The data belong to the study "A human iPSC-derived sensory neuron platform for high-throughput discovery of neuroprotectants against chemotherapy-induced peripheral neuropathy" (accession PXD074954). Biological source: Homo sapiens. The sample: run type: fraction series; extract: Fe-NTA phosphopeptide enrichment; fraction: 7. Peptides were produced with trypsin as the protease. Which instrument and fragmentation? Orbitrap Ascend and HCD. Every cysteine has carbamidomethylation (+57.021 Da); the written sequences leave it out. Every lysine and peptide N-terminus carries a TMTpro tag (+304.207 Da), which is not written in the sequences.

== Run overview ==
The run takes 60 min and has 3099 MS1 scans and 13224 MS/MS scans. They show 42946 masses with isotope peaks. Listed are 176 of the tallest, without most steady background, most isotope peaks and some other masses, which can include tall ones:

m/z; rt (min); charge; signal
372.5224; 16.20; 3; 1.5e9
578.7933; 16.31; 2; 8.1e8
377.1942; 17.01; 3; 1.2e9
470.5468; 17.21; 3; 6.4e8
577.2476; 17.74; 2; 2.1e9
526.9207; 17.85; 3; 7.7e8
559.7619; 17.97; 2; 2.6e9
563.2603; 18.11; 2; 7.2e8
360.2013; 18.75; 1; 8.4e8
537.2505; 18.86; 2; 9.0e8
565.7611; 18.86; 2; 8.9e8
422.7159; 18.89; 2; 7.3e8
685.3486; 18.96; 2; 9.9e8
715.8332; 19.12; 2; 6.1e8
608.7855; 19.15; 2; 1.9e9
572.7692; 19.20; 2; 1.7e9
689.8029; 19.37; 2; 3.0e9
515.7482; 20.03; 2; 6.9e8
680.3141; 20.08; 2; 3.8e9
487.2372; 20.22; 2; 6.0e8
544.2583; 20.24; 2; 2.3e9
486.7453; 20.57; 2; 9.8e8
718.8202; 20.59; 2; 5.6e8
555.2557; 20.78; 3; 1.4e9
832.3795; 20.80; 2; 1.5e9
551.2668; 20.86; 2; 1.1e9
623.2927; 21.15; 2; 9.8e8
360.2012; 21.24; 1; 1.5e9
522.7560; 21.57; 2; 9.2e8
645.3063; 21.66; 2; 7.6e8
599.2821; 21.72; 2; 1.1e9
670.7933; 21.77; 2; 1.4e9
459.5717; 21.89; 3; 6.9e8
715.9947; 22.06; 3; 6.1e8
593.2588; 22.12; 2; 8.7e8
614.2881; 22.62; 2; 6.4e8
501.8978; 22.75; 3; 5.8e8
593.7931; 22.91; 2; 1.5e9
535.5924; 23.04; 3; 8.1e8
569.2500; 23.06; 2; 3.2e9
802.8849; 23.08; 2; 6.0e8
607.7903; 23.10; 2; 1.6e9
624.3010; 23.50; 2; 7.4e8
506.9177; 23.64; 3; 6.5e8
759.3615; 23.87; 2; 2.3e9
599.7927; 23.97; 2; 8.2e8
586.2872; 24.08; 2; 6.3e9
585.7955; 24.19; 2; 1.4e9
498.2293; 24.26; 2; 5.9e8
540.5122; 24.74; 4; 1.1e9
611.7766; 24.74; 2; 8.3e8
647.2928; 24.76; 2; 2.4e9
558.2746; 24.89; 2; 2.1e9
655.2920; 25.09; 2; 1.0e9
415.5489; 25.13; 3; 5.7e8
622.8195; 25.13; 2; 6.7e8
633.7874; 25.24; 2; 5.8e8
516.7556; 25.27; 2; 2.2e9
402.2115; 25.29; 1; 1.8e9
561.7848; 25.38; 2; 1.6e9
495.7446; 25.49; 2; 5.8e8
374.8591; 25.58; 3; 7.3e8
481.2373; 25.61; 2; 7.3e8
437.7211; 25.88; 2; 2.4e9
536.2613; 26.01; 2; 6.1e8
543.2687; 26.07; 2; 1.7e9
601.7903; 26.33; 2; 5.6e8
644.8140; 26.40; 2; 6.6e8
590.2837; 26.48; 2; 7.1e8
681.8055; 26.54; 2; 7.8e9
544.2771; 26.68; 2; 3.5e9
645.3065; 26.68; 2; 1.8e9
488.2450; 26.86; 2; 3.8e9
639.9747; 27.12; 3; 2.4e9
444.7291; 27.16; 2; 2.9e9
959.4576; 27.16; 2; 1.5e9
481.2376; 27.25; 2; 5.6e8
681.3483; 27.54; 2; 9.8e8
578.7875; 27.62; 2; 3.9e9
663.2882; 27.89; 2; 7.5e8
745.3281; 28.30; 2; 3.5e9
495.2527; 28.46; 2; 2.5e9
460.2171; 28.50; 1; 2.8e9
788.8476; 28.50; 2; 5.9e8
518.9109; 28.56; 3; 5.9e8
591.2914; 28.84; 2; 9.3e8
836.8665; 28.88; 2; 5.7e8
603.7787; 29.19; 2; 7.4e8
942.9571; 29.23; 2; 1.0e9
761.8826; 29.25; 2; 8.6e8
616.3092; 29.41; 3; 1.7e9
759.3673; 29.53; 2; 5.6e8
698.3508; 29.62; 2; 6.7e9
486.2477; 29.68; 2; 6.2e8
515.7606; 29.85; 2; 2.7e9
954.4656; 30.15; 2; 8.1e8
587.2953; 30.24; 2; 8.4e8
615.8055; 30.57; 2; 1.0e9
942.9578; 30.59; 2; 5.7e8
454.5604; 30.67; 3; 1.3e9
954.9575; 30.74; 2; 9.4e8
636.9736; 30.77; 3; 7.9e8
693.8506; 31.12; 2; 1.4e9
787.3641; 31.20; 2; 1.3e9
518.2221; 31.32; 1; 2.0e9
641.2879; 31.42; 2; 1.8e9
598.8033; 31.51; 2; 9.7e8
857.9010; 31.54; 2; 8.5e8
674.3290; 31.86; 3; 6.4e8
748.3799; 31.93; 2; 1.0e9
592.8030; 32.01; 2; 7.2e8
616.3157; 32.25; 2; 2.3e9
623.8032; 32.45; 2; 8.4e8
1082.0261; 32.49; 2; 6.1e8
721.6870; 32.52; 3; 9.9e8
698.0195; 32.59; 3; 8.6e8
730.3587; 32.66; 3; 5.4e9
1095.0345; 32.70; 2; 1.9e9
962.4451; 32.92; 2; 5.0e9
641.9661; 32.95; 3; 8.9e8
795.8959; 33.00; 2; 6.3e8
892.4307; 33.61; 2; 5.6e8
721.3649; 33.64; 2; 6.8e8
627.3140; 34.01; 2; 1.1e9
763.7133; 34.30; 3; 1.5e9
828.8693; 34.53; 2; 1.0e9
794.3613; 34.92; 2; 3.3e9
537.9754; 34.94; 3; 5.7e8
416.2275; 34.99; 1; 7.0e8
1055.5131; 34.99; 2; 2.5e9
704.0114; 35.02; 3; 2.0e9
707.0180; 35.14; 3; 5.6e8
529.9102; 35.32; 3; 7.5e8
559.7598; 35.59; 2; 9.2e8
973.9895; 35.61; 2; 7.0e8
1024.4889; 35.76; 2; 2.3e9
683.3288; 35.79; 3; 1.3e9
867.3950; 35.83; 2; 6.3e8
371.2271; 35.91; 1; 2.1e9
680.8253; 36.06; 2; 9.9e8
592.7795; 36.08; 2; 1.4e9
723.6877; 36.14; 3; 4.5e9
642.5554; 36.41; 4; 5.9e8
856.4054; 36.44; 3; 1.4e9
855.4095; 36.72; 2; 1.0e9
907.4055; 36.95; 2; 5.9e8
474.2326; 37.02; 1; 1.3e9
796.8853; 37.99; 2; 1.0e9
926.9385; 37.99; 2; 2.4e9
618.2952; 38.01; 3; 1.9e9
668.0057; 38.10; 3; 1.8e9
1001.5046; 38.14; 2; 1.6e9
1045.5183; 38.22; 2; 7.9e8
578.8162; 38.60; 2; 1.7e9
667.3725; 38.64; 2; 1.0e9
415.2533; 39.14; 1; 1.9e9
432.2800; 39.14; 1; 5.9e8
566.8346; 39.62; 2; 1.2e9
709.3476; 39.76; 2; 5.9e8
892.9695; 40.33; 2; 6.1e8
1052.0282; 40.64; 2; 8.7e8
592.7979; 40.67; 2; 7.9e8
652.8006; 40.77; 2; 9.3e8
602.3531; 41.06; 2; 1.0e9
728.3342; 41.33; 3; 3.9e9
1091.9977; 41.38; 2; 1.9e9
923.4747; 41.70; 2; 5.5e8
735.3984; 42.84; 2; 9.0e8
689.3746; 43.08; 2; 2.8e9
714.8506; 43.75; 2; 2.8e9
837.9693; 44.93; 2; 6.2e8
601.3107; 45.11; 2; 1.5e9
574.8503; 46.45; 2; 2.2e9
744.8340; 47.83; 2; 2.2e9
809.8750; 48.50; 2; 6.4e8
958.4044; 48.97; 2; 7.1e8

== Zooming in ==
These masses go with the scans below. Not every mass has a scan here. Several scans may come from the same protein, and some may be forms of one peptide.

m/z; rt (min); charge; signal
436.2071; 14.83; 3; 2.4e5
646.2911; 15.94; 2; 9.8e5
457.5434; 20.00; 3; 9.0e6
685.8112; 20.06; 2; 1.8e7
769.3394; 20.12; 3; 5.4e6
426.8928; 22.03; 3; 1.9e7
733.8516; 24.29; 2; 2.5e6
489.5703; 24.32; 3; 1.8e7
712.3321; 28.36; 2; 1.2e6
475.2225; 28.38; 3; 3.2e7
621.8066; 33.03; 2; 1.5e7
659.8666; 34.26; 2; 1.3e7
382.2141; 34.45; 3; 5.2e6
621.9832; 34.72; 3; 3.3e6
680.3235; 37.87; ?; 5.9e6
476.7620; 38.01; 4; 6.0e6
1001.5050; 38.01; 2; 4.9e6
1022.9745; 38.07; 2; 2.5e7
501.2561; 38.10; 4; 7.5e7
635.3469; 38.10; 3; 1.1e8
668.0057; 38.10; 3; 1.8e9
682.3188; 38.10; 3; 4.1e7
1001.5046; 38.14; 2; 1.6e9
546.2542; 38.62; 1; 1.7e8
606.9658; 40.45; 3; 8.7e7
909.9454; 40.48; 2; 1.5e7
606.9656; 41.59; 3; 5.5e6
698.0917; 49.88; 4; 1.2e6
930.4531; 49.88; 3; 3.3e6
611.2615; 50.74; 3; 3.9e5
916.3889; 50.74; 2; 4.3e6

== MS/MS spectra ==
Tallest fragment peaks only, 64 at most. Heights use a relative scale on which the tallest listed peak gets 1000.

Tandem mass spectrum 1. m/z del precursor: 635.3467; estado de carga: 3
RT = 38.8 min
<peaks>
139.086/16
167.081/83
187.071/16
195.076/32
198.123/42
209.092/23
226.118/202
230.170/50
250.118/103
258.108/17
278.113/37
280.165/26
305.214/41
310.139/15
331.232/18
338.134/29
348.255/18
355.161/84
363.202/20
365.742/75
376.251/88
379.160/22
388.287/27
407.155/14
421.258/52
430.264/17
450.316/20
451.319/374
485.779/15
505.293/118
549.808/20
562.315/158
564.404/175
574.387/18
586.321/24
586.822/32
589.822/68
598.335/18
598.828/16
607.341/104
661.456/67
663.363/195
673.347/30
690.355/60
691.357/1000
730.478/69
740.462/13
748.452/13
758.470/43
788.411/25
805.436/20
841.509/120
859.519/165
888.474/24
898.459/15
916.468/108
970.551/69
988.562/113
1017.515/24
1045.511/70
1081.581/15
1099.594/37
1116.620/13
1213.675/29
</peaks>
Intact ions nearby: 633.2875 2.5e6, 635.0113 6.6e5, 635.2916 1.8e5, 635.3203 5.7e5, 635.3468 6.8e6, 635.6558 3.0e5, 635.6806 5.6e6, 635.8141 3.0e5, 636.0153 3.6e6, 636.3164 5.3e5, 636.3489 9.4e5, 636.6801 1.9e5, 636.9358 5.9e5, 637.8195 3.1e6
ID: AEGEPQEES(-18.01)PLK (0.90)
From: Bcl-2-associated transcription factor 1 (BCLAF1, Q9NYF8)
Labelled peaks: 139.086: int. S(-18.01)P-CO; 167.081: int. S(-18.01)P; 187.071: int. EG; 198.123: int. PQ-CO; 226.118: int. PQ; 258.108: int. QE; 280.165: int. S(-18.01)PL; 305.214: tag ion; 331.232: y3 2+; 348.255: a1; 355.161: int. EPQ; 365.742: y4 2+; 376.251: b1; 421.258: y5-H2O 2+; 430.264: y5 2+; 451.319: y1; 485.779: y6-H2O 2+; 505.293: b2; 549.808: y7-H2O 2+; 562.315: b3; 564.404: y2; 598.335: y8-H2O 2+; 598.828: y8-NH3 2+; 607.341: y8 2+; 661.456: y3; 663.363: a4; 673.347: b4-H2O; 691.357: b4; 730.478: y4; 788.411: b5; 841.509: y5-H2O; 859.519: y5; 888.474: a6; 898.459: b6-H2O; 916.468: b6; 970.551: y6-H2O; 988.562: y6; 1017.515: a7; 1045.511: b7; 1099.594: y7-NH3; 1116.620: y7; 1213.675: y8

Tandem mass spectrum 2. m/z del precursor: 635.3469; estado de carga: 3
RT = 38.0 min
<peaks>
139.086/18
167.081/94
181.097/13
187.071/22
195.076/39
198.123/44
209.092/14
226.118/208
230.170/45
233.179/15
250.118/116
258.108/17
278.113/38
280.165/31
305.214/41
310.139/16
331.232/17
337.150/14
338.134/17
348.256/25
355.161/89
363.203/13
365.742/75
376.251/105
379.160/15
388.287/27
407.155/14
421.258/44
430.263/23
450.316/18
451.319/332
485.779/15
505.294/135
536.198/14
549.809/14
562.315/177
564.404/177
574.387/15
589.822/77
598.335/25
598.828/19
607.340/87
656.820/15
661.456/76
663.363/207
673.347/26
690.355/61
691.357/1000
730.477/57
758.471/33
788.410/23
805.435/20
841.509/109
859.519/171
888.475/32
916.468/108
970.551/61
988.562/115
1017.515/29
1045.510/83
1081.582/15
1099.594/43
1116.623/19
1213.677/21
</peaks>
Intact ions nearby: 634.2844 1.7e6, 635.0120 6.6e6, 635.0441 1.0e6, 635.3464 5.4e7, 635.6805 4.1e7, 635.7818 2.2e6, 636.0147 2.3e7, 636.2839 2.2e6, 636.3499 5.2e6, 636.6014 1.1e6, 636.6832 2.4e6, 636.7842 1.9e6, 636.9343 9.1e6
The same precursor as scan 1. Recurring here: that scan's y4, y4 2+, y5, y5 2+, y6, y7, y8 and y8 2+.
ID: AEGEPQEES(-18.01)PLK (0.90)
From: Bcl-2-associated transcription factor 1 (BCLAF1, Q9NYF8)
Labelled peaks: 139.086: int. S(-18.01)P-CO; 167.081: int. S(-18.01)P; 187.071: int. EG; 198.123: int. PQ-CO; 226.118: int. PQ; 258.108: int. QE; 280.165: int. S(-18.01)PL; 305.214: tag ion; 331.232: y3 2+; 337.150: int. EPQ-H2O; 348.256: a1; 355.161: int. EPQ; 365.742: y4 2+; 376.251: b1; 421.258: y5-H2O 2+; 430.263: y5 2+; 451.319: y1; 485.779: y6-H2O 2+; 505.294: b2; 549.809: y7-H2O 2+; 562.315: b3; 564.404: y2; 598.335: y8-H2O 2+; 598.828: y8-NH3 2+; 607.340: y8 2+; 661.456: y3; 663.363: a4; 673.347: b4-H2O; 691.357: b4; 730.477: y4; 788.410: b5; 841.509: y5-H2O; 859.519: y5; 888.475: a6; 916.468: b6; 970.551: y6-H2O; 988.562: y6; 1017.515: a7; 1045.510: b7; 1099.594: y7-NH3; 1116.623: y7; 1213.677: y8

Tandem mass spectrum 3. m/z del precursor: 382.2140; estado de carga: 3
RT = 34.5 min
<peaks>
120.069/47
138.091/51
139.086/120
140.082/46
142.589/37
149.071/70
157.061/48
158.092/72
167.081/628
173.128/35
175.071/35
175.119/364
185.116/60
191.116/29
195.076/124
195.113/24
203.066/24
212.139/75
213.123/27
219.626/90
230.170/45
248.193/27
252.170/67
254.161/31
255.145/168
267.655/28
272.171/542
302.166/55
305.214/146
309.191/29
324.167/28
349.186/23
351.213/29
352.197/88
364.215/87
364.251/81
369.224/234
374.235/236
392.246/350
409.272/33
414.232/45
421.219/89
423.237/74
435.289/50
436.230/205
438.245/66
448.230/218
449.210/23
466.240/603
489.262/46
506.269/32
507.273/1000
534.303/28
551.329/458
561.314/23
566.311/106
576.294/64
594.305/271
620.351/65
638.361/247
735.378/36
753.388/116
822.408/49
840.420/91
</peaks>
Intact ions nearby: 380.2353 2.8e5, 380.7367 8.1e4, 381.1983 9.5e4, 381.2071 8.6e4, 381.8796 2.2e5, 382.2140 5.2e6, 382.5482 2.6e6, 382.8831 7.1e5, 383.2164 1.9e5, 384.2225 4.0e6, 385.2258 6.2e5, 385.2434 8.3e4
ID: SDSLS(-18.01)PPR (0.90)
From: LIM and calponin homology domains-containing protein 1 (LIMCH1, Q9UPQ0)
Labelled peaks: 139.086: int. S(-18.01)P-CO; 149.071: int. S(-18.01)P-H2O; 158.092: y1-NH3; 167.081: int. S(-18.01)P; 175.071: int. DS-CO; 175.119: y1; 185.116: y3 2+; 195.113: int. PP; 203.066: int. DS; 219.626: y4 2+; 254.161: y2-H2O; 255.145: y2-NH3; 267.655: y5-NH3 2+; 272.171: y2; 305.214: tag ion; 351.213: y3-H2O; 352.197: y3-NH3; 364.251: a1; 369.224: y3; 392.246: b1; 421.219: y4-NH3; 438.245: y4; 489.262: b2-H2O; 507.273: b2; 534.303: y5-NH3; 551.329: y5; 566.311: a3; 576.294: b3-H2O; 594.305: b3; 620.351: y6-H2O; 638.361: y6; 735.378: y7-H2O; 753.388: y7

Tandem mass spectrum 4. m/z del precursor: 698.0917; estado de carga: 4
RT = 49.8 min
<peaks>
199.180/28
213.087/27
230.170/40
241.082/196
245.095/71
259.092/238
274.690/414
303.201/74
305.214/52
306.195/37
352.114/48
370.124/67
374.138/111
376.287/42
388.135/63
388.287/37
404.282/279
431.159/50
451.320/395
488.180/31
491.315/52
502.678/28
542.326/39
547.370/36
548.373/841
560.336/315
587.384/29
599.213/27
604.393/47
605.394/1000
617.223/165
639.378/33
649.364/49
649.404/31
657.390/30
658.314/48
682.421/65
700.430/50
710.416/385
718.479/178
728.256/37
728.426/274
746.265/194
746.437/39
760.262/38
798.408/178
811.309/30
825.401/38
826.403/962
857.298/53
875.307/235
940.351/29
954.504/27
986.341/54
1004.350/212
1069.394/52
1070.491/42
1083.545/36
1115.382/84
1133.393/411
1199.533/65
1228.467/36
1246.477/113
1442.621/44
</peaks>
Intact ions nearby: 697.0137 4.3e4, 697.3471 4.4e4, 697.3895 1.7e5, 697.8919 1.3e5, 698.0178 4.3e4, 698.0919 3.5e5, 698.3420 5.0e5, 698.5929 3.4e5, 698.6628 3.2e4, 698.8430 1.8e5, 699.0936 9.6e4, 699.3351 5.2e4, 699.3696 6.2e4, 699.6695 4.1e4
ID: VSS(+79.97)PAPM(+15.99)EGGEEEEELLGPK (0.98)
From: AT-rich interactive domain-containing protein 1A (ARID1A, O14497)
Labelled peaks: 241.082: int. EE-H2O; 245.095: int. PM(+15.99); 259.092: int. EE; 274.690: y2 2+; 303.201: y3 2+; 305.214: tag ion; 370.124: int. EEE-H2O; 374.138: int. PM(+15.99)E; 376.287: a1; 388.135: int. EEE; 404.282: b1; 431.159: int. PM(+15.99)EG; 451.320: y1; 488.180: int. PM(+15.99)EGG; 491.315: b2; 548.373: y2; 560.336: b3-H3PO4; 587.384: y3-H2O; 605.394: y3; 617.223: int. PM(+15.99)EGGE; 657.390: b4-H3PO4; 658.314: b3; 718.479: y4; 728.426: b5-H3PO4; 798.408: a5; 826.403: b5; 1070.491: b7; 1199.533: b8; 1442.621: b11

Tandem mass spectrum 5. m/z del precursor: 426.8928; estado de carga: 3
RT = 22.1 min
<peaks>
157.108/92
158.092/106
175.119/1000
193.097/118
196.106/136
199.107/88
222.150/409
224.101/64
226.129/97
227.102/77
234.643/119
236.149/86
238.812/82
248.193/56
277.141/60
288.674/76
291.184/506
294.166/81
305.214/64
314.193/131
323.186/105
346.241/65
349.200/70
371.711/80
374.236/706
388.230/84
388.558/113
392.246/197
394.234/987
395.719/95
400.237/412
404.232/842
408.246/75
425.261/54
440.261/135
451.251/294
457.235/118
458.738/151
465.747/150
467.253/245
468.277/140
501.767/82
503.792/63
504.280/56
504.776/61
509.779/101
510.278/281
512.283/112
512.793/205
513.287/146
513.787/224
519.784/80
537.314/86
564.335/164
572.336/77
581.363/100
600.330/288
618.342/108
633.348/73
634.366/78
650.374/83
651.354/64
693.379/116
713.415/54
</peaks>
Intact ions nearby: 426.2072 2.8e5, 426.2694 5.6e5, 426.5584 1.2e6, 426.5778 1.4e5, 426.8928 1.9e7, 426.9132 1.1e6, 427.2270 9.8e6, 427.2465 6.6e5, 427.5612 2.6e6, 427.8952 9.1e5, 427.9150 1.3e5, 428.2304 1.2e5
ID: S(+79.97)PEIHRR (0.99)
From: Bcl-2-associated transcription factor 1 (BCLAF1, Q9NYF8) (or a close relative)
Labelled peaks: 157.108: y1-H2O; 158.092: y1-NH3; 175.119: y1; 199.107: int. PE-CO; 226.129: y3-NH3 2+; 227.102: int. PE; 234.643: y3 2+; 291.184: y4 2+; 294.166: int. HR; 305.214: tag ion; 314.193: y2-NH3; 394.234: parent-H3PO4 3+; 395.719: y6-NH3 2+; 404.232: y6 2+; 451.251: y3-NH3; 468.277: y3; 503.792: b6-H3PO4 2+; 564.335: y4-NH3; 581.363: y4; 600.330: b3-H3PO4; 633.348: int. PEIHR; 693.379: y5-NH3; 713.415: b4-H3PO4

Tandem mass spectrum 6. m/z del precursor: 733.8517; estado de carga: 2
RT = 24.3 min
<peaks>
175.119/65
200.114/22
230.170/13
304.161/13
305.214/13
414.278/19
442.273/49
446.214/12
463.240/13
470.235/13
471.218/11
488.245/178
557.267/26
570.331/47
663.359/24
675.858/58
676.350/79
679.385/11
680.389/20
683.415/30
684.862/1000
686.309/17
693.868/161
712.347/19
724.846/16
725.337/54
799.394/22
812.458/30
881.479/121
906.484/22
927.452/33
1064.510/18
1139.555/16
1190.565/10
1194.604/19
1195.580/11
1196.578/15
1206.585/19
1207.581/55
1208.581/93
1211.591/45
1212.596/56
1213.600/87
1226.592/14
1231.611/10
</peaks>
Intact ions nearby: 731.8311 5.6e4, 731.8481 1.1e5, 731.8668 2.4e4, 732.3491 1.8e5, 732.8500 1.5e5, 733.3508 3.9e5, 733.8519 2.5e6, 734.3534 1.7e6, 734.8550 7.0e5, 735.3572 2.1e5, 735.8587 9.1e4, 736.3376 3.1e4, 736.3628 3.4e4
ID: HQIES(+79.97)PSER (0.99)
From: LIM and calponin homology domains-containing protein 1 (LIMCH1, Q9UPQ0)
Labelled peaks: 175.119: y1; 304.161: y2; 305.214: tag ion; 414.278: a1; 442.273: b1; 470.235: y4-H2O; 471.218: y4-NH3; 488.245: y4; 557.267: y5-H3PO4; 570.331: b2; 683.415: b3; 684.862: parent-H3PO4 2+; 686.309: y6-H3PO4; 724.846: parent-H2O 2+; 725.337: parent-NH3 2+; 799.394: y7-H3PO4; 812.458: b4; 881.479: b5-H3PO4; 927.452: y8-H3PO4; 1194.604: b8-H3PO4

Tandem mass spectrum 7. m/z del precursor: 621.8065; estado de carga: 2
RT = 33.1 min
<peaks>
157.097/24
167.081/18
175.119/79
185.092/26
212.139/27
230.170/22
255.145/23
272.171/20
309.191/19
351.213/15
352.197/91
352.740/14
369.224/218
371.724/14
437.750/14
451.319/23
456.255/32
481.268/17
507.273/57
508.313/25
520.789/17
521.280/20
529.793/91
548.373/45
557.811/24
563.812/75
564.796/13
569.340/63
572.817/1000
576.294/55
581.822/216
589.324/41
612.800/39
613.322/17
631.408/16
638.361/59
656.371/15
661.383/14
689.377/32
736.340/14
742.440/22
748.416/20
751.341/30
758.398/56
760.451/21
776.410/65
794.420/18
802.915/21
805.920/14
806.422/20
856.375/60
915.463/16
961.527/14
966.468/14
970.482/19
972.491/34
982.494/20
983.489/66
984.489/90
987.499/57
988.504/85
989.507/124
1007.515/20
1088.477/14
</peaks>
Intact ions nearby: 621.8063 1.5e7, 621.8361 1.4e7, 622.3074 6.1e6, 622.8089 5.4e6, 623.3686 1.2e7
Relative to scan 3, the neutral mass is about 97.98 Da heavier. Recurring here: that scan's b2, y1, y2 and y3. Shifted by that mass: that scan's y6 to 736.340.
ID: SDS(+79.97)LSPPR (0.99)
From: LIM and calponin homology domains-containing protein 1 (LIMCH1, Q9UPQ0)
Labelled peaks: 157.097: int. SP-CO; 167.081: int. SP-H2O; 175.119: y1; 185.092: int. SP; 255.145: y2-NH3; 272.171: y2; 351.213: y3-H2O; 352.197: y3-NH3; 369.224: y3; 456.255: y4; 507.273: b2; 569.340: y5; 572.817: parent-H3PO4 2+; 576.294: b3-H3PO4; 612.800: parent-H2O 2+; 638.361: y6-H3PO4; 689.377: b4-H3PO4; 736.340: y6; 776.410: b5-H3PO4; 856.375: b5-H2O

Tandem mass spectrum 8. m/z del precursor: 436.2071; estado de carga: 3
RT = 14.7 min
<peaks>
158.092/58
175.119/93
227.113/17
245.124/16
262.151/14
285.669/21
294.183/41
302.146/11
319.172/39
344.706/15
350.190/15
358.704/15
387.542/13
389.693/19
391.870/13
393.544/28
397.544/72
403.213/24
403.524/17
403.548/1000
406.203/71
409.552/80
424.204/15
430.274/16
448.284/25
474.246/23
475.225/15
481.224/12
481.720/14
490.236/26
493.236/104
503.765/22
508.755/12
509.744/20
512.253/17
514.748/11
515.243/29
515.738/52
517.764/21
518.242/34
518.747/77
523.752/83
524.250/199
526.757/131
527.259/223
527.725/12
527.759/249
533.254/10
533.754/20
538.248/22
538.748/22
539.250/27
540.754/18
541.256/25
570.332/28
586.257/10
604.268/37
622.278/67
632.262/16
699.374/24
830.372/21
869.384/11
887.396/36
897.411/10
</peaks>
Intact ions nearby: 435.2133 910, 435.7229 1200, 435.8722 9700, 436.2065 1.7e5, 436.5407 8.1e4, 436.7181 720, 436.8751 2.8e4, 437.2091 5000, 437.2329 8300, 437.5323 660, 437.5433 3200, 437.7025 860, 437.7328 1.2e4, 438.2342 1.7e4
ID: GS(+79.97)RESSGSR (0.99)
From: Bcl-2-associated transcription factor 1 (BCLAF1, Q9NYF8)
Labelled peaks: 158.092: y1-NH3; 175.119: y1; 245.124: y2-NH3; 262.151: y2; 294.183: b3-H3PO4 2+; 302.146: y3-NH3; 319.172: y3; 358.704: b4-H3PO4 2+; 389.693: y7 2+; 403.548: parent-H3PO4 3+; 406.203: y4; 424.204: y8-H3PO4 2+; 474.246: b7-H3PO4 2+; 475.225: y5-H2O; 493.236: y5; 517.764: b8-H3PO4 2+; 604.268: y6-H2O; 622.278: y6

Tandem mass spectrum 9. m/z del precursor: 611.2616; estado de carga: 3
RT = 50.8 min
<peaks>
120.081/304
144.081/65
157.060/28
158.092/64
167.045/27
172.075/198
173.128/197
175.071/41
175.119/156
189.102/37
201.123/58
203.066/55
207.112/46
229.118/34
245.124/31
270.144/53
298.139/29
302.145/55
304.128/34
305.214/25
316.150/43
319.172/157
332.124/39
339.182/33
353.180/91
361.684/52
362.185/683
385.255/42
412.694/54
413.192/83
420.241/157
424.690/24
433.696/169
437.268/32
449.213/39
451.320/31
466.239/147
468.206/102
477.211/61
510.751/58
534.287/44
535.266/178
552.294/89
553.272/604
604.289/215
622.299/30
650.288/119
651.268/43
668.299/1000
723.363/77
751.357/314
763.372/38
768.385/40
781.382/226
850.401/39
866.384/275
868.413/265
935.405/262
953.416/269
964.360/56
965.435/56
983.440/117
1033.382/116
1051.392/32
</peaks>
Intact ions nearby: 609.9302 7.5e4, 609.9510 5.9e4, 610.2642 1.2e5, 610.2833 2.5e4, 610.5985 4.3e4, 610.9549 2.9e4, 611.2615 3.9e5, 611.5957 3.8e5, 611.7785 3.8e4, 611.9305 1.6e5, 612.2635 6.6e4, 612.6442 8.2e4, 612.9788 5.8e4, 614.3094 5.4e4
ID: DDS(+79.97)FDSLDSFGSR (0.99)
From: LIM and calponin homology domains-containing protein 1 (LIMCH1, Q9UPQ0)
Labelled peaks: 120.081: F immonium; 158.092: y1-NH3; 173.128: int. SL-CO; 175.071: int. DS-CO; 175.119: y1; 201.123: int. SL; 203.066: int. DS; 229.118: int. LD; 245.124: y2-NH3; 298.139: int. DSL-H2O; 302.145: y3-NH3; 305.214: tag ion; 316.150: int. DSL; 319.172: y3; 420.241: b1; 449.213: y4-NH3; 466.239: y4; 535.266: b2; 553.272: y5; 604.289: b3-H3PO4; 650.288: y6-H2O; 651.268: y6-NH3; 668.299: y6; 751.357: b4-H3PO4; 763.372: y7-H2O; 781.382: y7; 850.401: y8-H2O; 866.384: b5-H3PO4; 868.413: y8; 953.416: b6-H3PO4; 964.360: b5; 965.435: y9-H2O; 983.440: y9; 1033.382: b6-H2O; 1051.392: b6

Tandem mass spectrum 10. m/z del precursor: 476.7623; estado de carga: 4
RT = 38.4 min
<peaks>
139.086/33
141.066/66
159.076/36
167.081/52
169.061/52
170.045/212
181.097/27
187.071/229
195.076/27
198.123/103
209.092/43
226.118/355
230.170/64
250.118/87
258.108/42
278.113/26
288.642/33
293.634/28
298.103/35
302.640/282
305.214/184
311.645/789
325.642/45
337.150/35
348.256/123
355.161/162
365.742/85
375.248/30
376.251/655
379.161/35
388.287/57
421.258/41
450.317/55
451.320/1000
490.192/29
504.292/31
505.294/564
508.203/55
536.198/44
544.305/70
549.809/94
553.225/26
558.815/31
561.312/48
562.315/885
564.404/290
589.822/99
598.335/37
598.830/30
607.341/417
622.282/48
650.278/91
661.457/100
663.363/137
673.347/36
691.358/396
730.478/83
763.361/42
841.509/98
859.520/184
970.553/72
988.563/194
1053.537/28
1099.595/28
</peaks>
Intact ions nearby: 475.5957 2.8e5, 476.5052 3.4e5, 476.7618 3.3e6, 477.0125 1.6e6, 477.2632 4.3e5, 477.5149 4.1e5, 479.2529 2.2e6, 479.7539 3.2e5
Same neutral mass as scan 2, in a different charge state and at about the same time. The peaks in common include that scan's y1, y2, y3, y4, y4 2+, y5, y6 and y8 2+.
ID: AEGEPQEES(-18.01)PLK (0.90)
From: Bcl-2-associated transcription factor 1 (BCLAF1, Q9NYF8)
Labelled peaks: 139.086: int. S(-18.01)P-CO; 159.076: int. EG-CO; 167.081: int. S(-18.01)P; 169.061: int. EG-H2O; 187.071: int. EG; 198.123: int. PQ-CO; 226.118: int. PQ; 258.108: int. QE; 305.214: tag ion; 337.150: int. EPQ-H2O; 348.256: a1; 355.161: int. EPQ; 365.742: y4 2+; 376.251: b1; 421.258: y5-H2O 2+; 451.320: y1; 505.294: b2; 544.305: b3-H2O; 549.809: y7-H2O 2+; 553.225: int. PQEES(-18.01); 558.815: y7 2+; 562.315: b3; 564.404: y2; 598.335: y8-H2O 2+; 598.830: y8-NH3 2+; 607.341: y8 2+; 650.278: int. PQEES(-18.01)P; 661.457: y3; 663.363: a4; 673.347: b4-H2O; 691.358: b4; 730.478: y4; 841.509: y5-H2O; 859.520: y5; 970.553: y6-H2O; 988.563: y6; 1099.595: y7-NH3

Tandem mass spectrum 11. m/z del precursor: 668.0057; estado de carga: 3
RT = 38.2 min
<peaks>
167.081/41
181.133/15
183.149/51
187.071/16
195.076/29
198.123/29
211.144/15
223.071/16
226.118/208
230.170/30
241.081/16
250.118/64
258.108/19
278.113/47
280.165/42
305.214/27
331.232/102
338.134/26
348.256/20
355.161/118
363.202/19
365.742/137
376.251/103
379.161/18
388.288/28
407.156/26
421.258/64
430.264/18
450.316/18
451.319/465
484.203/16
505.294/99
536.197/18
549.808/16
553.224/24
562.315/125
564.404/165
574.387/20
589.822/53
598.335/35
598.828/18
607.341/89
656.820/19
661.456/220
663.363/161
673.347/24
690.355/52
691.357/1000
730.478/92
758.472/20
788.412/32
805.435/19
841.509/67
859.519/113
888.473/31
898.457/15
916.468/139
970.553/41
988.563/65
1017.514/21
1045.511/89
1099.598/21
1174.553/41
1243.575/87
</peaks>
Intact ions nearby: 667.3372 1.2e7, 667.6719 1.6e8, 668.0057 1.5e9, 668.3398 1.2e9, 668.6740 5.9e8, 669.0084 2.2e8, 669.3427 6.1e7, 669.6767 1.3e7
Relative to scan 10, this peptide measures about 97.98 Da heavier. The peaks in common include scan 10's b1, b2, b3, b4, y1, y2 and y3.
ID: AEGEPQEES(+79.97)PLK (0.99)
From: Bcl-2-associated transcription factor 1 (BCLAF1, Q9NYF8)
Labelled peaks: 183.149: int. PL-CO; 187.071: int. EG; 198.123: int. PQ-CO; 211.144: int. PL; 226.118: int. PQ; 258.108: int. QE; 305.214: tag ion; 331.232: y3 2+; 348.256: a1; 355.161: int. EPQ; 365.742: y4-H3PO4 2+; 376.251: b1; 430.264: y5-H3PO4 2+; 451.319: y1; 484.203: int. EPQE; 505.294: b2; 562.315: b3; 564.404: y2; 607.341: y8-H3PO4 2+; 661.456: y3; 663.363: a4; 673.347: b4-H2O; 691.357: b4; 730.478: y4-H3PO4; 788.412: b5; 859.519: y5-H3PO4; 888.473: a6; 898.457: b6-H2O; 916.468: b6; 988.563: y6-H3PO4; 1017.514: a7; 1045.511: b7; 1174.553: b8; 1243.575: b9-H3PO4

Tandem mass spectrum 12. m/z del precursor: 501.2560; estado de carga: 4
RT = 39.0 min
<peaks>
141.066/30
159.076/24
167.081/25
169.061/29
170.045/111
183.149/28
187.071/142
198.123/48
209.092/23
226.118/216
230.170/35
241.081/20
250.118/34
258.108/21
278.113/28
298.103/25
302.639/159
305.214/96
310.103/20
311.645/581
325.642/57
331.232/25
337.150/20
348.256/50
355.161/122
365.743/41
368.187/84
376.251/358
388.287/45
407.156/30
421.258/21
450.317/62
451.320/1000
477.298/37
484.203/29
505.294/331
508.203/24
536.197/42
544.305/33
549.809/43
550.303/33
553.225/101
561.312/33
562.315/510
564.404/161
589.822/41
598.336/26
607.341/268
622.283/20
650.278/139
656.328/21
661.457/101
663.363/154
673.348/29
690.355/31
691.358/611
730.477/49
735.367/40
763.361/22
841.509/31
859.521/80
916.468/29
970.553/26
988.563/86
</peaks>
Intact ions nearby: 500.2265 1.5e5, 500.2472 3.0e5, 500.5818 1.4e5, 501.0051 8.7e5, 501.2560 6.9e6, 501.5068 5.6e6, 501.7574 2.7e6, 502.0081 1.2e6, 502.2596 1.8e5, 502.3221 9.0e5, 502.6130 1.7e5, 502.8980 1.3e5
Same neutral mass as scan 11, at another charge. Shared peaks include that scan's b2, b3, b4, b6, y1, y2, y3 and y3 2+.
ID: AEGEPQEES(+79.97)PLK (0.99)
From: Bcl-2-associated transcription factor 1 (BCLAF1, Q9NYF8)
Labelled peaks: 159.076: int. EG-CO; 169.061: int. EG-H2O; 187.071: int. EG; 198.123: int. PQ-CO; 226.118: int. PQ; 258.108: int. QE; 305.214: tag ion; 331.232: y3 2+; 337.150: int. EPQ-H2O; 348.256: a1; 355.161: int. EPQ; 365.743: y4-H3PO4 2+; 376.251: b1; 451.320: y1; 477.298: a2; 484.203: int. EPQE; 505.294: b2; 544.305: b3-H2O; 562.315: b3; 564.404: y2; 607.341: y8-H3PO4 2+; 656.328: y8 2+; 661.457: y3; 663.363: a4; 673.348: b4-H2O; 691.358: b4; 730.477: y4-H3PO4; 859.521: y5-H3PO4; 916.468: b6; 988.563: y6-H3PO4

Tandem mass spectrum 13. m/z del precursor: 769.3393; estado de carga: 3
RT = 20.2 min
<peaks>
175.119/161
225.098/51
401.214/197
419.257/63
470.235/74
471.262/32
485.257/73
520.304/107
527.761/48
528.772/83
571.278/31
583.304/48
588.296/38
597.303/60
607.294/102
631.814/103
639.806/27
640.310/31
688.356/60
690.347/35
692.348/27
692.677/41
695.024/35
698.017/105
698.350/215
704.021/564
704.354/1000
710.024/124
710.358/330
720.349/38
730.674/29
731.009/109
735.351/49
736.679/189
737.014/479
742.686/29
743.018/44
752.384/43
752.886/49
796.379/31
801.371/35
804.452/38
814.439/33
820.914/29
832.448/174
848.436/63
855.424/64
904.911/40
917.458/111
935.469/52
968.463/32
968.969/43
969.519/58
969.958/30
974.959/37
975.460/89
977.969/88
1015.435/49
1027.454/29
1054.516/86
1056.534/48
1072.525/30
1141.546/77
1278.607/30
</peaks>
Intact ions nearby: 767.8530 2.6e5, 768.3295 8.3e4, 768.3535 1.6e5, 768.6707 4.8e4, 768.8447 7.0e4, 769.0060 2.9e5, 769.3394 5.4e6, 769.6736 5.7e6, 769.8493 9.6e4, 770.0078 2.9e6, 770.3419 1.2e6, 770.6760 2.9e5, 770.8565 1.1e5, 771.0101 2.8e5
ID: NTPSQHSHS(+79.97)IQHS(+79.97)PER (0.80); NTPSQHS(+79.97)HSIQHS(+79.97)PER (0.20)
From: Bcl-2-associated transcription factor 1 (BCLAF1, Q9NYF8)
Labelled peaks for the leading candidate: 175.119: y1; 401.214: y3; 419.257: b1; 470.235: y4-H3PO4; 485.257: b6 2+; 520.304: b2; 528.772: b7 2+; 588.296: b8-H2O 2+; 597.303: b8 2+; 607.294: y5-H3PO4; 631.814: b9-H3PO4 2+; 688.356: b10-H3PO4 2+; 735.351: y6-H3PO4; 736.679: parent-H3PO4 3+; 737.014: parent-H3PO4 3+ iso1; 752.384: b11-H3PO4 2+; 752.886: b11-H3PO4 2+ iso1; 801.371: b11 2+; 804.452: a5; 814.439: b5-H2O; 820.914: b12-H3PO4 2+; 832.448: b5; 848.436: y7-H3PO4; 1015.435: y8-H3PO4; 1056.534: b7

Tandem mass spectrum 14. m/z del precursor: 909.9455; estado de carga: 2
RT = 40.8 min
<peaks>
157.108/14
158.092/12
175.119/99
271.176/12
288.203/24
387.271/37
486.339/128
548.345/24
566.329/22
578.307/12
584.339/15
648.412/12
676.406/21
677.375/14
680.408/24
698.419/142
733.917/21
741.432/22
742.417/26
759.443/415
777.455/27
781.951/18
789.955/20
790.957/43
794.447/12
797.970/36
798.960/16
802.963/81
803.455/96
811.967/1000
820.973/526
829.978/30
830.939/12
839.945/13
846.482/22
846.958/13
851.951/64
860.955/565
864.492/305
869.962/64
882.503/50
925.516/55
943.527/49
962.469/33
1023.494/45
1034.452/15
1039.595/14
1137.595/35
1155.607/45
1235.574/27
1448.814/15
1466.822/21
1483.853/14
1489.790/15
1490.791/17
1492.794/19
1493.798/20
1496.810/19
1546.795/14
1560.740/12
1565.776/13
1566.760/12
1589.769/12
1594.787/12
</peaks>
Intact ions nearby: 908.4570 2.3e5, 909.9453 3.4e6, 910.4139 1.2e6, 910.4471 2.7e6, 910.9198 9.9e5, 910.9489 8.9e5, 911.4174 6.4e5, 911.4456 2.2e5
ID: SRQT(+79.97)PS(+79.97)PDVVLR (0.99)
From: LIM and calponin homology domains-containing protein 1 (LIMCH1, Q9UPQ0)
Labelled peaks: 157.108: y1-H2O; 158.092: y1-NH3; 175.119: y1; 271.176: y2-NH3; 288.203: y2; 387.271: y3; 486.339: y4; 548.345: b2; 584.339: y5-NH3; 648.412: a3; 676.406: b3; 680.408: y6-H2O; 698.419: y6; 759.443: b4-H3PO4; 860.955: parent-H3PO4 2+; 864.492: y8-H3PO4; 962.469: y8; 1023.494: b6-H3PO4; 1235.574: b8-H3PO4; 1546.795: b11-H3PO4

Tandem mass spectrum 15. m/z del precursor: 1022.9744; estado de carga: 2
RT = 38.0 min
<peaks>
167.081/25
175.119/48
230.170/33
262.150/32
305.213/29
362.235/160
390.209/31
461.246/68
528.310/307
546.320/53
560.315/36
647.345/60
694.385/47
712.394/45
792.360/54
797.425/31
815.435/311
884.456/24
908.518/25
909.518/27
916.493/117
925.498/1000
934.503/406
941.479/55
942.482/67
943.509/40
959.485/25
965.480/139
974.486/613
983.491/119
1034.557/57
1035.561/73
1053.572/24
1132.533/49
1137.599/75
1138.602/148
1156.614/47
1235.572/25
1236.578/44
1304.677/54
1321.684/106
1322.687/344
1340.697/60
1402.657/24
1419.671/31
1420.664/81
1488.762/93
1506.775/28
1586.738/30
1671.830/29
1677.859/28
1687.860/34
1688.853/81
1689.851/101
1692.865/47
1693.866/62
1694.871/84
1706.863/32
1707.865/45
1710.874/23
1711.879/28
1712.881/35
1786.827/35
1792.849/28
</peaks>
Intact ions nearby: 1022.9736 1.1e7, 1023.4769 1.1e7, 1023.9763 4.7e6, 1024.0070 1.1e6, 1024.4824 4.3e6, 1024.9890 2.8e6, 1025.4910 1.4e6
ID: GPS(+79.97)PSPVGS(+79.97)PASVAQSR (0.98)
From: AT-rich interactive domain-containing protein 1A (ARID1A, O14497)
Labelled peaks: 175.119: y1; 262.150: y2; 305.213: tag ion; 362.235: b1; 390.209: y3; 461.246: y4; 528.310: b3-H3PO4; 560.315: y5; 647.345: y6; 712.394: b5-H3PO4; 792.360: b5-H2O; 797.425: y8-H2O; 815.435: y8; 884.456: y9-H3PO4; 908.518: b7-H3PO4; 909.518: b7-H3PO4 iso1; 941.479: y10-H3PO4; 1132.533: b9-H3PO4; 1137.599: y12-H3PO4; 1235.572: y12; 1321.684: y14-H3PO4; 1419.671: y14

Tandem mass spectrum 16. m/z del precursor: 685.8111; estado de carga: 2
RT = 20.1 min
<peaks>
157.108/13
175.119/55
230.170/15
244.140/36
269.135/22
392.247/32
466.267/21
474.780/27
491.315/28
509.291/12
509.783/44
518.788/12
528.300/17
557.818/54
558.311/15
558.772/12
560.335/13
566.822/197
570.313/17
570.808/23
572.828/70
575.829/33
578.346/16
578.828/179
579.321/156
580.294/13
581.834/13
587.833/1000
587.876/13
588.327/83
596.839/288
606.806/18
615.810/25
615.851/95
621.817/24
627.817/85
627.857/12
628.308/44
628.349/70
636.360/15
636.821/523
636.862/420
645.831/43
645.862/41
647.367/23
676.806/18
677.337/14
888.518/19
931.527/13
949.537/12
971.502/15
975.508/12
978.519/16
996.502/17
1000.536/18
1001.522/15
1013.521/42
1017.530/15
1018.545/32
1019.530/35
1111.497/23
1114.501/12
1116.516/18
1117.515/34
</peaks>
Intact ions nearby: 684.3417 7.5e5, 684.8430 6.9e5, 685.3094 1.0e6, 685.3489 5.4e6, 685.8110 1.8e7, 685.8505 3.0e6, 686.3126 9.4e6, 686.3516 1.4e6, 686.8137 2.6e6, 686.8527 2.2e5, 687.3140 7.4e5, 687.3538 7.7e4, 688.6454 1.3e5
ID: SVSS(+79.97)QRS(+79.97)R (0.90); SVS(+79.97)SQRS(+79.97)R (0.05)
From: Bcl-2-associated transcription factor 1 (BCLAF1, Q9NYF8)
Labelled peaks for the leading candidate: 157.108: y1-H2O; 175.119: y1; 244.140: y2-H3PO4; 392.247: b1; 466.267: b6-H3PO4 2+; 491.315: b2; 528.300: y4-H3PO4; 560.335: b3-H2O; 578.346: b3; 636.821: parent-H3PO4 2+; 647.367: b4-H3PO4; 676.806: parent-H2O 2+; 931.527: b6-H3PO4

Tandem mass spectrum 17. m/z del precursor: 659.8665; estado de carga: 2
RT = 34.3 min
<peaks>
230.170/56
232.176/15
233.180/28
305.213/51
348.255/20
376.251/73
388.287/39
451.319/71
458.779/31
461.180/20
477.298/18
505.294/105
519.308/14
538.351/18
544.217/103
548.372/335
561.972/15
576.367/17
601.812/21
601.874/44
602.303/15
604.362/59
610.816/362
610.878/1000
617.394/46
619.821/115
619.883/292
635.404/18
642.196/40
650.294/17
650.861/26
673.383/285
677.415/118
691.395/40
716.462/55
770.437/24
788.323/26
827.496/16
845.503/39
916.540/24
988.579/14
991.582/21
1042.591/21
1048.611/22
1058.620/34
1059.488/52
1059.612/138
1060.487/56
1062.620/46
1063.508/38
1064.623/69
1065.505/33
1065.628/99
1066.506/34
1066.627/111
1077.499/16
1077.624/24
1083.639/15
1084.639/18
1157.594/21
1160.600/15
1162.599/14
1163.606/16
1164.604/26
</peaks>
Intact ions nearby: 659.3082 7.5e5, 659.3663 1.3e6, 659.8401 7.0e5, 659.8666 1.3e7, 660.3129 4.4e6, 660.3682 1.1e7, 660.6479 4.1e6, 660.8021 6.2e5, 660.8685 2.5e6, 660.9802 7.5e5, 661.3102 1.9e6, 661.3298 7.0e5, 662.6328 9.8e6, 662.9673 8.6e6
ID: none found

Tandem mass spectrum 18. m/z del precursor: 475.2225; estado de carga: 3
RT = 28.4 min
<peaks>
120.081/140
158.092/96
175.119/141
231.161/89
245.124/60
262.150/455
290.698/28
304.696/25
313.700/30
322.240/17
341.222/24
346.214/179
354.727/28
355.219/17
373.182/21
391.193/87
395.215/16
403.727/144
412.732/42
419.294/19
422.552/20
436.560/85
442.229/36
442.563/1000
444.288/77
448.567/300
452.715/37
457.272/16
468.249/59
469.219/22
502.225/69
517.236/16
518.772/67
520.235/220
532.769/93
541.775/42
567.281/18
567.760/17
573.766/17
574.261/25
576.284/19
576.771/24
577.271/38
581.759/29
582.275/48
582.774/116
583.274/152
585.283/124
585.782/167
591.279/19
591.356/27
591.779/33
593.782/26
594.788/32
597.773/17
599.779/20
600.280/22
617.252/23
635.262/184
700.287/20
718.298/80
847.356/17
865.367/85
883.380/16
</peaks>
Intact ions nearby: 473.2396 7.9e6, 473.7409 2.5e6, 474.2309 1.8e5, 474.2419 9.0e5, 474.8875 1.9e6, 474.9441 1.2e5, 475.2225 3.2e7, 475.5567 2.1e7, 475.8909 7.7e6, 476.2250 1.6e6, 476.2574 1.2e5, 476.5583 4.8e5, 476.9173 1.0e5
ID: RFT(+79.97)DEESR (0.99)
From: Bcl-2-associated transcription factor 1 (BCLAF1, Q9NYF8)
Labelled peaks: 120.081: F immonium; 158.092: y1-NH3; 175.119: y1; 231.161: b1 2+; 245.124: y2-NH3; 262.150: y2; 304.696: b2 2+; 346.214: b3-H3PO4 2+; 373.182: y3-H2O; 391.193: y3; 403.727: b4-H3PO4 2+; 442.563: parent-H3PO4 3+; 452.715: b4 2+; 468.249: b5-H3PO4 2+; 469.219: parent-H2O 3+; 502.225: y4-H2O; 517.236: b5 2+; 520.235: y4; 532.769: b6-H3PO4 2+; 576.284: b7-H3PO4 2+; 581.759: b6 2+; 591.356: b2-NH3; 617.252: y5-H2O; 635.262: y5; 718.298: y6-H3PO4; 865.367: y7-H3PO4

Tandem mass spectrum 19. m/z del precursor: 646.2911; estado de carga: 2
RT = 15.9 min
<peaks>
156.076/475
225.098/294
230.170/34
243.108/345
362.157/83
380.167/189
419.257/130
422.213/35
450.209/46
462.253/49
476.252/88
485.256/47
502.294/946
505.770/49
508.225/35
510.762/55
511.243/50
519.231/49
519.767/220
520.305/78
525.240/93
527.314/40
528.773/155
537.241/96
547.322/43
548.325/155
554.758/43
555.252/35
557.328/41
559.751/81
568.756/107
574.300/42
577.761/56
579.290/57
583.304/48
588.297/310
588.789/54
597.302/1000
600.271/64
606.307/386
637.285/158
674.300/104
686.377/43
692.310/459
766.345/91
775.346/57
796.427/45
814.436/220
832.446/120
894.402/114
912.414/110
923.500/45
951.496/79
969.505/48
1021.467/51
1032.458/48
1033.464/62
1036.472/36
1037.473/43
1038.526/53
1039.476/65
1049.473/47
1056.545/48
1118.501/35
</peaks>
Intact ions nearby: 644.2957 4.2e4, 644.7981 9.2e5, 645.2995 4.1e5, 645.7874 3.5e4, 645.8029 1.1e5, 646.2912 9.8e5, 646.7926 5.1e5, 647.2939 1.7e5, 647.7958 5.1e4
ID: NT(+79.97)PSQHSH (0.99)
From: Bcl-2-associated transcription factor 1 (BCLAF1, Q9NYF8)
Labelled peaks: 156.076: y1; 225.098: y2-H2O; 243.108: y2; 362.157: y3-H2O; 380.167: y3; 419.257: b1; 450.209: int. PSQH; 476.252: b6-H3PO4 2+; 502.294: b2-H3PO4; 508.225: y4; 519.767: b7-H3PO4 2+; 525.240: b6 2+; 537.241: int. PSQHS; 559.751: b7-H2O 2+; 568.756: b7 2+; 597.302: parent-H3PO4 2+; 600.271: b2; 637.285: parent-H2O 2+; 674.300: y6-H2O; 686.377: b4-H3PO4; 692.310: y6; 766.345: b4-H2O; 775.346: y7-H3PO4; 814.436: b5-H3PO4; 894.402: b5-H2O; 912.414: b5; 951.496: b6-H3PO4; 1038.526: b7-H3PO4; 1049.473: b6; 1118.501: b7-H2O

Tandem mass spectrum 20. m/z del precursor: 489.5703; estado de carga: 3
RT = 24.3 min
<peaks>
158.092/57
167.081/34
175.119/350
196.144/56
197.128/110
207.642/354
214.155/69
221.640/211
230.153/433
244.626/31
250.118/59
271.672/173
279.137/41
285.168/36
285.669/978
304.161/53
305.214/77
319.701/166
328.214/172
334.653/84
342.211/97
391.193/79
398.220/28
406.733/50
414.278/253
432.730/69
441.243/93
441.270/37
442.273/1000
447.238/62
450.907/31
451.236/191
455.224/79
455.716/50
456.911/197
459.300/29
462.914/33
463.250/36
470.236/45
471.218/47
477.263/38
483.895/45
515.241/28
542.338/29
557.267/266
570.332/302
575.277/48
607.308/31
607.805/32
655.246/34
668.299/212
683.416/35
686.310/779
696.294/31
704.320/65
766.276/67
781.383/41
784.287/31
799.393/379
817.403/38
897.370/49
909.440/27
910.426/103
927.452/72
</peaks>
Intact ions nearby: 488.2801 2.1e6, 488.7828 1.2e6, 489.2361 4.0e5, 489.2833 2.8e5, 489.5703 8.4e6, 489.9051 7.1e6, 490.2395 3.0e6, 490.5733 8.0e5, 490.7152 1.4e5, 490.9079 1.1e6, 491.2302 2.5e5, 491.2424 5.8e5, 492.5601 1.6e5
The same neutral mass as scan 6, in a different charge state and at about the same time. The peaks in common include scan 6's b1, b2, b3, y1 and y2.
ID: HQIES(+79.97)PSER (0.99)
From: LIM and calponin homology domains-containing protein 1 (LIMCH1, Q9UPQ0)
Labelled peaks: 158.092: y1-NH3; 175.119: y1; 221.640: b1 2+; 244.626: y4 2+; 279.137: y5-H3PO4 2+; 285.669: b2 2+; 304.161: y2; 305.214: tag ion; 342.211: b3 2+; 391.193: y3; 398.220: b4-NH3 2+; 406.733: b4 2+; 414.278: a1; 441.243: b5-H3PO4 2+; 442.273: b1; 456.911: parent-H3PO4 3+; 470.236: y4-H2O; 471.218: y4-NH3; 483.895: parent-NH3 3+; 542.338: a2; 557.267: y5-H3PO4; 570.332: b2; 655.246: y5; 683.416: b3; 686.310: y6-H3PO4; 766.276: y6-H2O; 784.287: y6; 799.393: y7-H3PO4; 897.370: y7; 927.452: y8-H3PO4

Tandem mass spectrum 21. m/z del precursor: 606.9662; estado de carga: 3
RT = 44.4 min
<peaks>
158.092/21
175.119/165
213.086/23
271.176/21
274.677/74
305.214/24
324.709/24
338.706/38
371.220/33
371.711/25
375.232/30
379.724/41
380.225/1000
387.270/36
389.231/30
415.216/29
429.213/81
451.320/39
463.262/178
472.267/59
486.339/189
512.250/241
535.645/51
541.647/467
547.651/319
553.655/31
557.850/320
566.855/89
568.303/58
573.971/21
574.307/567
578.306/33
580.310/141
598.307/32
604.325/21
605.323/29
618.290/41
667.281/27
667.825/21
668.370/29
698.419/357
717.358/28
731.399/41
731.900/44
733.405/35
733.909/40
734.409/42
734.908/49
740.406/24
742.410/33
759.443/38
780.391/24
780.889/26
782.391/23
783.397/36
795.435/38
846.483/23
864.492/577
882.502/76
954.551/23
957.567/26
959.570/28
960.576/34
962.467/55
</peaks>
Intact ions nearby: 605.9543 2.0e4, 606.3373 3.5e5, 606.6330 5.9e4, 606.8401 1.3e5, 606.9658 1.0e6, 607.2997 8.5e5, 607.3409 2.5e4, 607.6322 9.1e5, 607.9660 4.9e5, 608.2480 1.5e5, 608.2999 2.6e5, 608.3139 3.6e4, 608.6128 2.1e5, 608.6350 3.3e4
The same neutral mass as scan 14, at another charge, but 4 min later. Recurring here: scan 14's y1, y3, y4, y6 and y8.
ID: SRQT(+79.97)PS(+79.97)PDVVLR (0.98)
From: LIM and calponin homology domains-containing protein 1 (LIMCH1, Q9UPQ0)
Labelled peaks: 158.092: y1-NH3; 175.119: y1; 213.086: int. PD; 271.176: y2-NH3; 274.677: b2 2+; 305.214: tag ion; 338.706: b3 2+; 380.225: b4-H3PO4 2+; 387.270: y3; 429.213: b4 2+; 486.339: y4; 512.250: b6-H3PO4 2+; 574.307: parent-H3PO4 3+; 618.290: b8-H3PO4 2+; 667.281: b8 2+; 667.825: b9-H3PO4 2+; 698.419: y6; 717.358: b10-H3PO4 2+; 759.443: b4-H3PO4; 864.492: y8-H3PO4; 962.467: y8

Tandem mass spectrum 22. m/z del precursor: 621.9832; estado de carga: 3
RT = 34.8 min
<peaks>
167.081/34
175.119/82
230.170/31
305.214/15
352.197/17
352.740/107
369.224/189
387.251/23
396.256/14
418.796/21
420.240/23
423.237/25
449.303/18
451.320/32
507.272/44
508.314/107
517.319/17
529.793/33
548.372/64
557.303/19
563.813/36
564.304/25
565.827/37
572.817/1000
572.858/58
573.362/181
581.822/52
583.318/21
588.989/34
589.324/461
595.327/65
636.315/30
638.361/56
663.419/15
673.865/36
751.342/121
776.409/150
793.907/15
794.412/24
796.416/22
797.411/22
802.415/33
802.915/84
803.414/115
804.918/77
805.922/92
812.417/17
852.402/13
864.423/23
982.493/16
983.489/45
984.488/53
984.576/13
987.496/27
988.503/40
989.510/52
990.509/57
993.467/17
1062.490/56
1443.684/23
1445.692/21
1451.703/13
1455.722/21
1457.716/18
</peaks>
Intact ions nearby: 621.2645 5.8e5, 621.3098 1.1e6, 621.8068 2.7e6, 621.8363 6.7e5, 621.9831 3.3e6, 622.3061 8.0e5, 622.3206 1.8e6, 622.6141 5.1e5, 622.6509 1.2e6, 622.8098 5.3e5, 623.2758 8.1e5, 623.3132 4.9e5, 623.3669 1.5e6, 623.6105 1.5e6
ID: DTDDIES(+79.97)PKR (0.99)
From: LIM and calponin homology domains-containing protein 1 (LIMCH1, Q9UPQ0)
Labelled peaks: 175.119: y1; 305.214: tag ion; 352.740: y3 2+; 387.251: y4-H3PO4 2+; 420.240: b1; 508.314: y6-H3PO4 2+; 557.303: y6 2+; 565.827: y7-H3PO4 2+; 589.324: parent-H3PO4 3+; 636.315: b3; 673.865: y9-H3PO4 2+; 751.342: b4; 864.423: b5; 982.493: y5-H2O; 983.489: y5-NH3; 984.488: y5-NH3 iso1; 993.467: b6; 1062.490: b7-H3PO4

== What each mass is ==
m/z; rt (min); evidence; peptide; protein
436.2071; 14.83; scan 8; GS(+79.97)RESSGSR; BCLAF1
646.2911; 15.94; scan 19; NT(+79.97)PSQHSH; BCLAF1
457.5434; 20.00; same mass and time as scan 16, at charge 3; SVSS(+79.97)QRS(+79.97)R (site uncertain); BCLAF1
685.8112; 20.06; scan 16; SVSS(+79.97)QRS(+79.97)R (site uncertain); BCLAF1
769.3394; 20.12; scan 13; NTPSQHSHS(+79.97)IQHS(+79.97)PER (site uncertain); BCLAF1
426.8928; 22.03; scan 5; S(+79.97)PEIHRR; BCLAF1 (or a close relative)
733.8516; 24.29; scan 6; HQIES(+79.97)PSER; LIMCH1
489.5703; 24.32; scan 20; HQIES(+79.97)PSER; LIMCH1
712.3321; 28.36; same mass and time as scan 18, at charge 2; RFT(+79.97)DEESR; BCLAF1
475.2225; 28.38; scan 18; RFT(+79.97)DEESR; BCLAF1
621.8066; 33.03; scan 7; SDS(+79.97)LSPPR; LIMCH1
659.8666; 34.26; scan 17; unassigned; -
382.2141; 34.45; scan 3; SDSLS(-18.01)PPR; LIMCH1
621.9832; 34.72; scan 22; DTDDIES(+79.97)PKR; LIMCH1
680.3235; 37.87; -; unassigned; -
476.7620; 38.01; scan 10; AEGEPQEES(-18.01)PLK; BCLAF1
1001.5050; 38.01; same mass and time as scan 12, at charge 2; AEGEPQEES(+79.97)PLK; BCLAF1
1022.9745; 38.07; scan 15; GPS(+79.97)PSPVGS(+79.97)PASVAQSR; ARID1A
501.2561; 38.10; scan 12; AEGEPQEES(+79.97)PLK; BCLAF1
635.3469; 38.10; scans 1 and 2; AEGEPQEES(-18.01)PLK; BCLAF1
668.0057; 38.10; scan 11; AEGEPQEES(+79.97)PLK; BCLAF1
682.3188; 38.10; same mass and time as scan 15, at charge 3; GPS(+79.97)PSPVGS(+79.97)PASVAQSR; ARID1A
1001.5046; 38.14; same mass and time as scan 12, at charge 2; AEGEPQEES(+79.97)PLK; BCLAF1
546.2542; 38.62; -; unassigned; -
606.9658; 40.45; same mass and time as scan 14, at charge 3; SRQT(+79.97)PS(+79.97)PDVVLR; LIMCH1
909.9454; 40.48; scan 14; SRQT(+79.97)PS(+79.97)PDVVLR; LIMCH1
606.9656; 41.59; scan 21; SRQT(+79.97)PS(+79.97)PDVVLR; LIMCH1
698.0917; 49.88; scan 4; VSS(+79.97)PAPM(+15.99)EGGEEEEELLGPK; ARID1A
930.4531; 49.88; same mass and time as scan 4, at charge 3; VSS(+79.97)PAPM(+15.99)EGGEEEEELLGPK; ARID1A
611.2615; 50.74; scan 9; DDS(+79.97)FDSLDSFGSR; LIMCH1
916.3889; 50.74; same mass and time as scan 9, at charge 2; DDS(+79.97)FDSLDSFGSR; LIMCH1

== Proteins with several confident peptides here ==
- Scans 1, 2, 5, 8, 10, 11, 12, 13, 16, 18 and 19: 7 peptides of Bcl-2-associated transcription factor 1 (BCLAF1, Q9NYF8). These scans cover residues 119-126, 169-180, 256-271, 339-346, 648-654 and 713-721 of its 920 residues. 1 of the peptides could also come from a close relative.
- Scans 3, 6, 7, 9, 14, 20, 21 and 22: 5 peptides of LIM and calponin homology domains-containing protein 1 (LIMCH1, Q9UPQ0). These scans cover residues 163-172, 188-195, 199-223 and 969-977 of its 1083 residues.
- Scans 4 and 15: 2 peptides of AT-rich interactive domain-containing protein 1A (ARID1A, O14497). These scans cover residues 694-710 and 1753-1772 of its 2285 residues.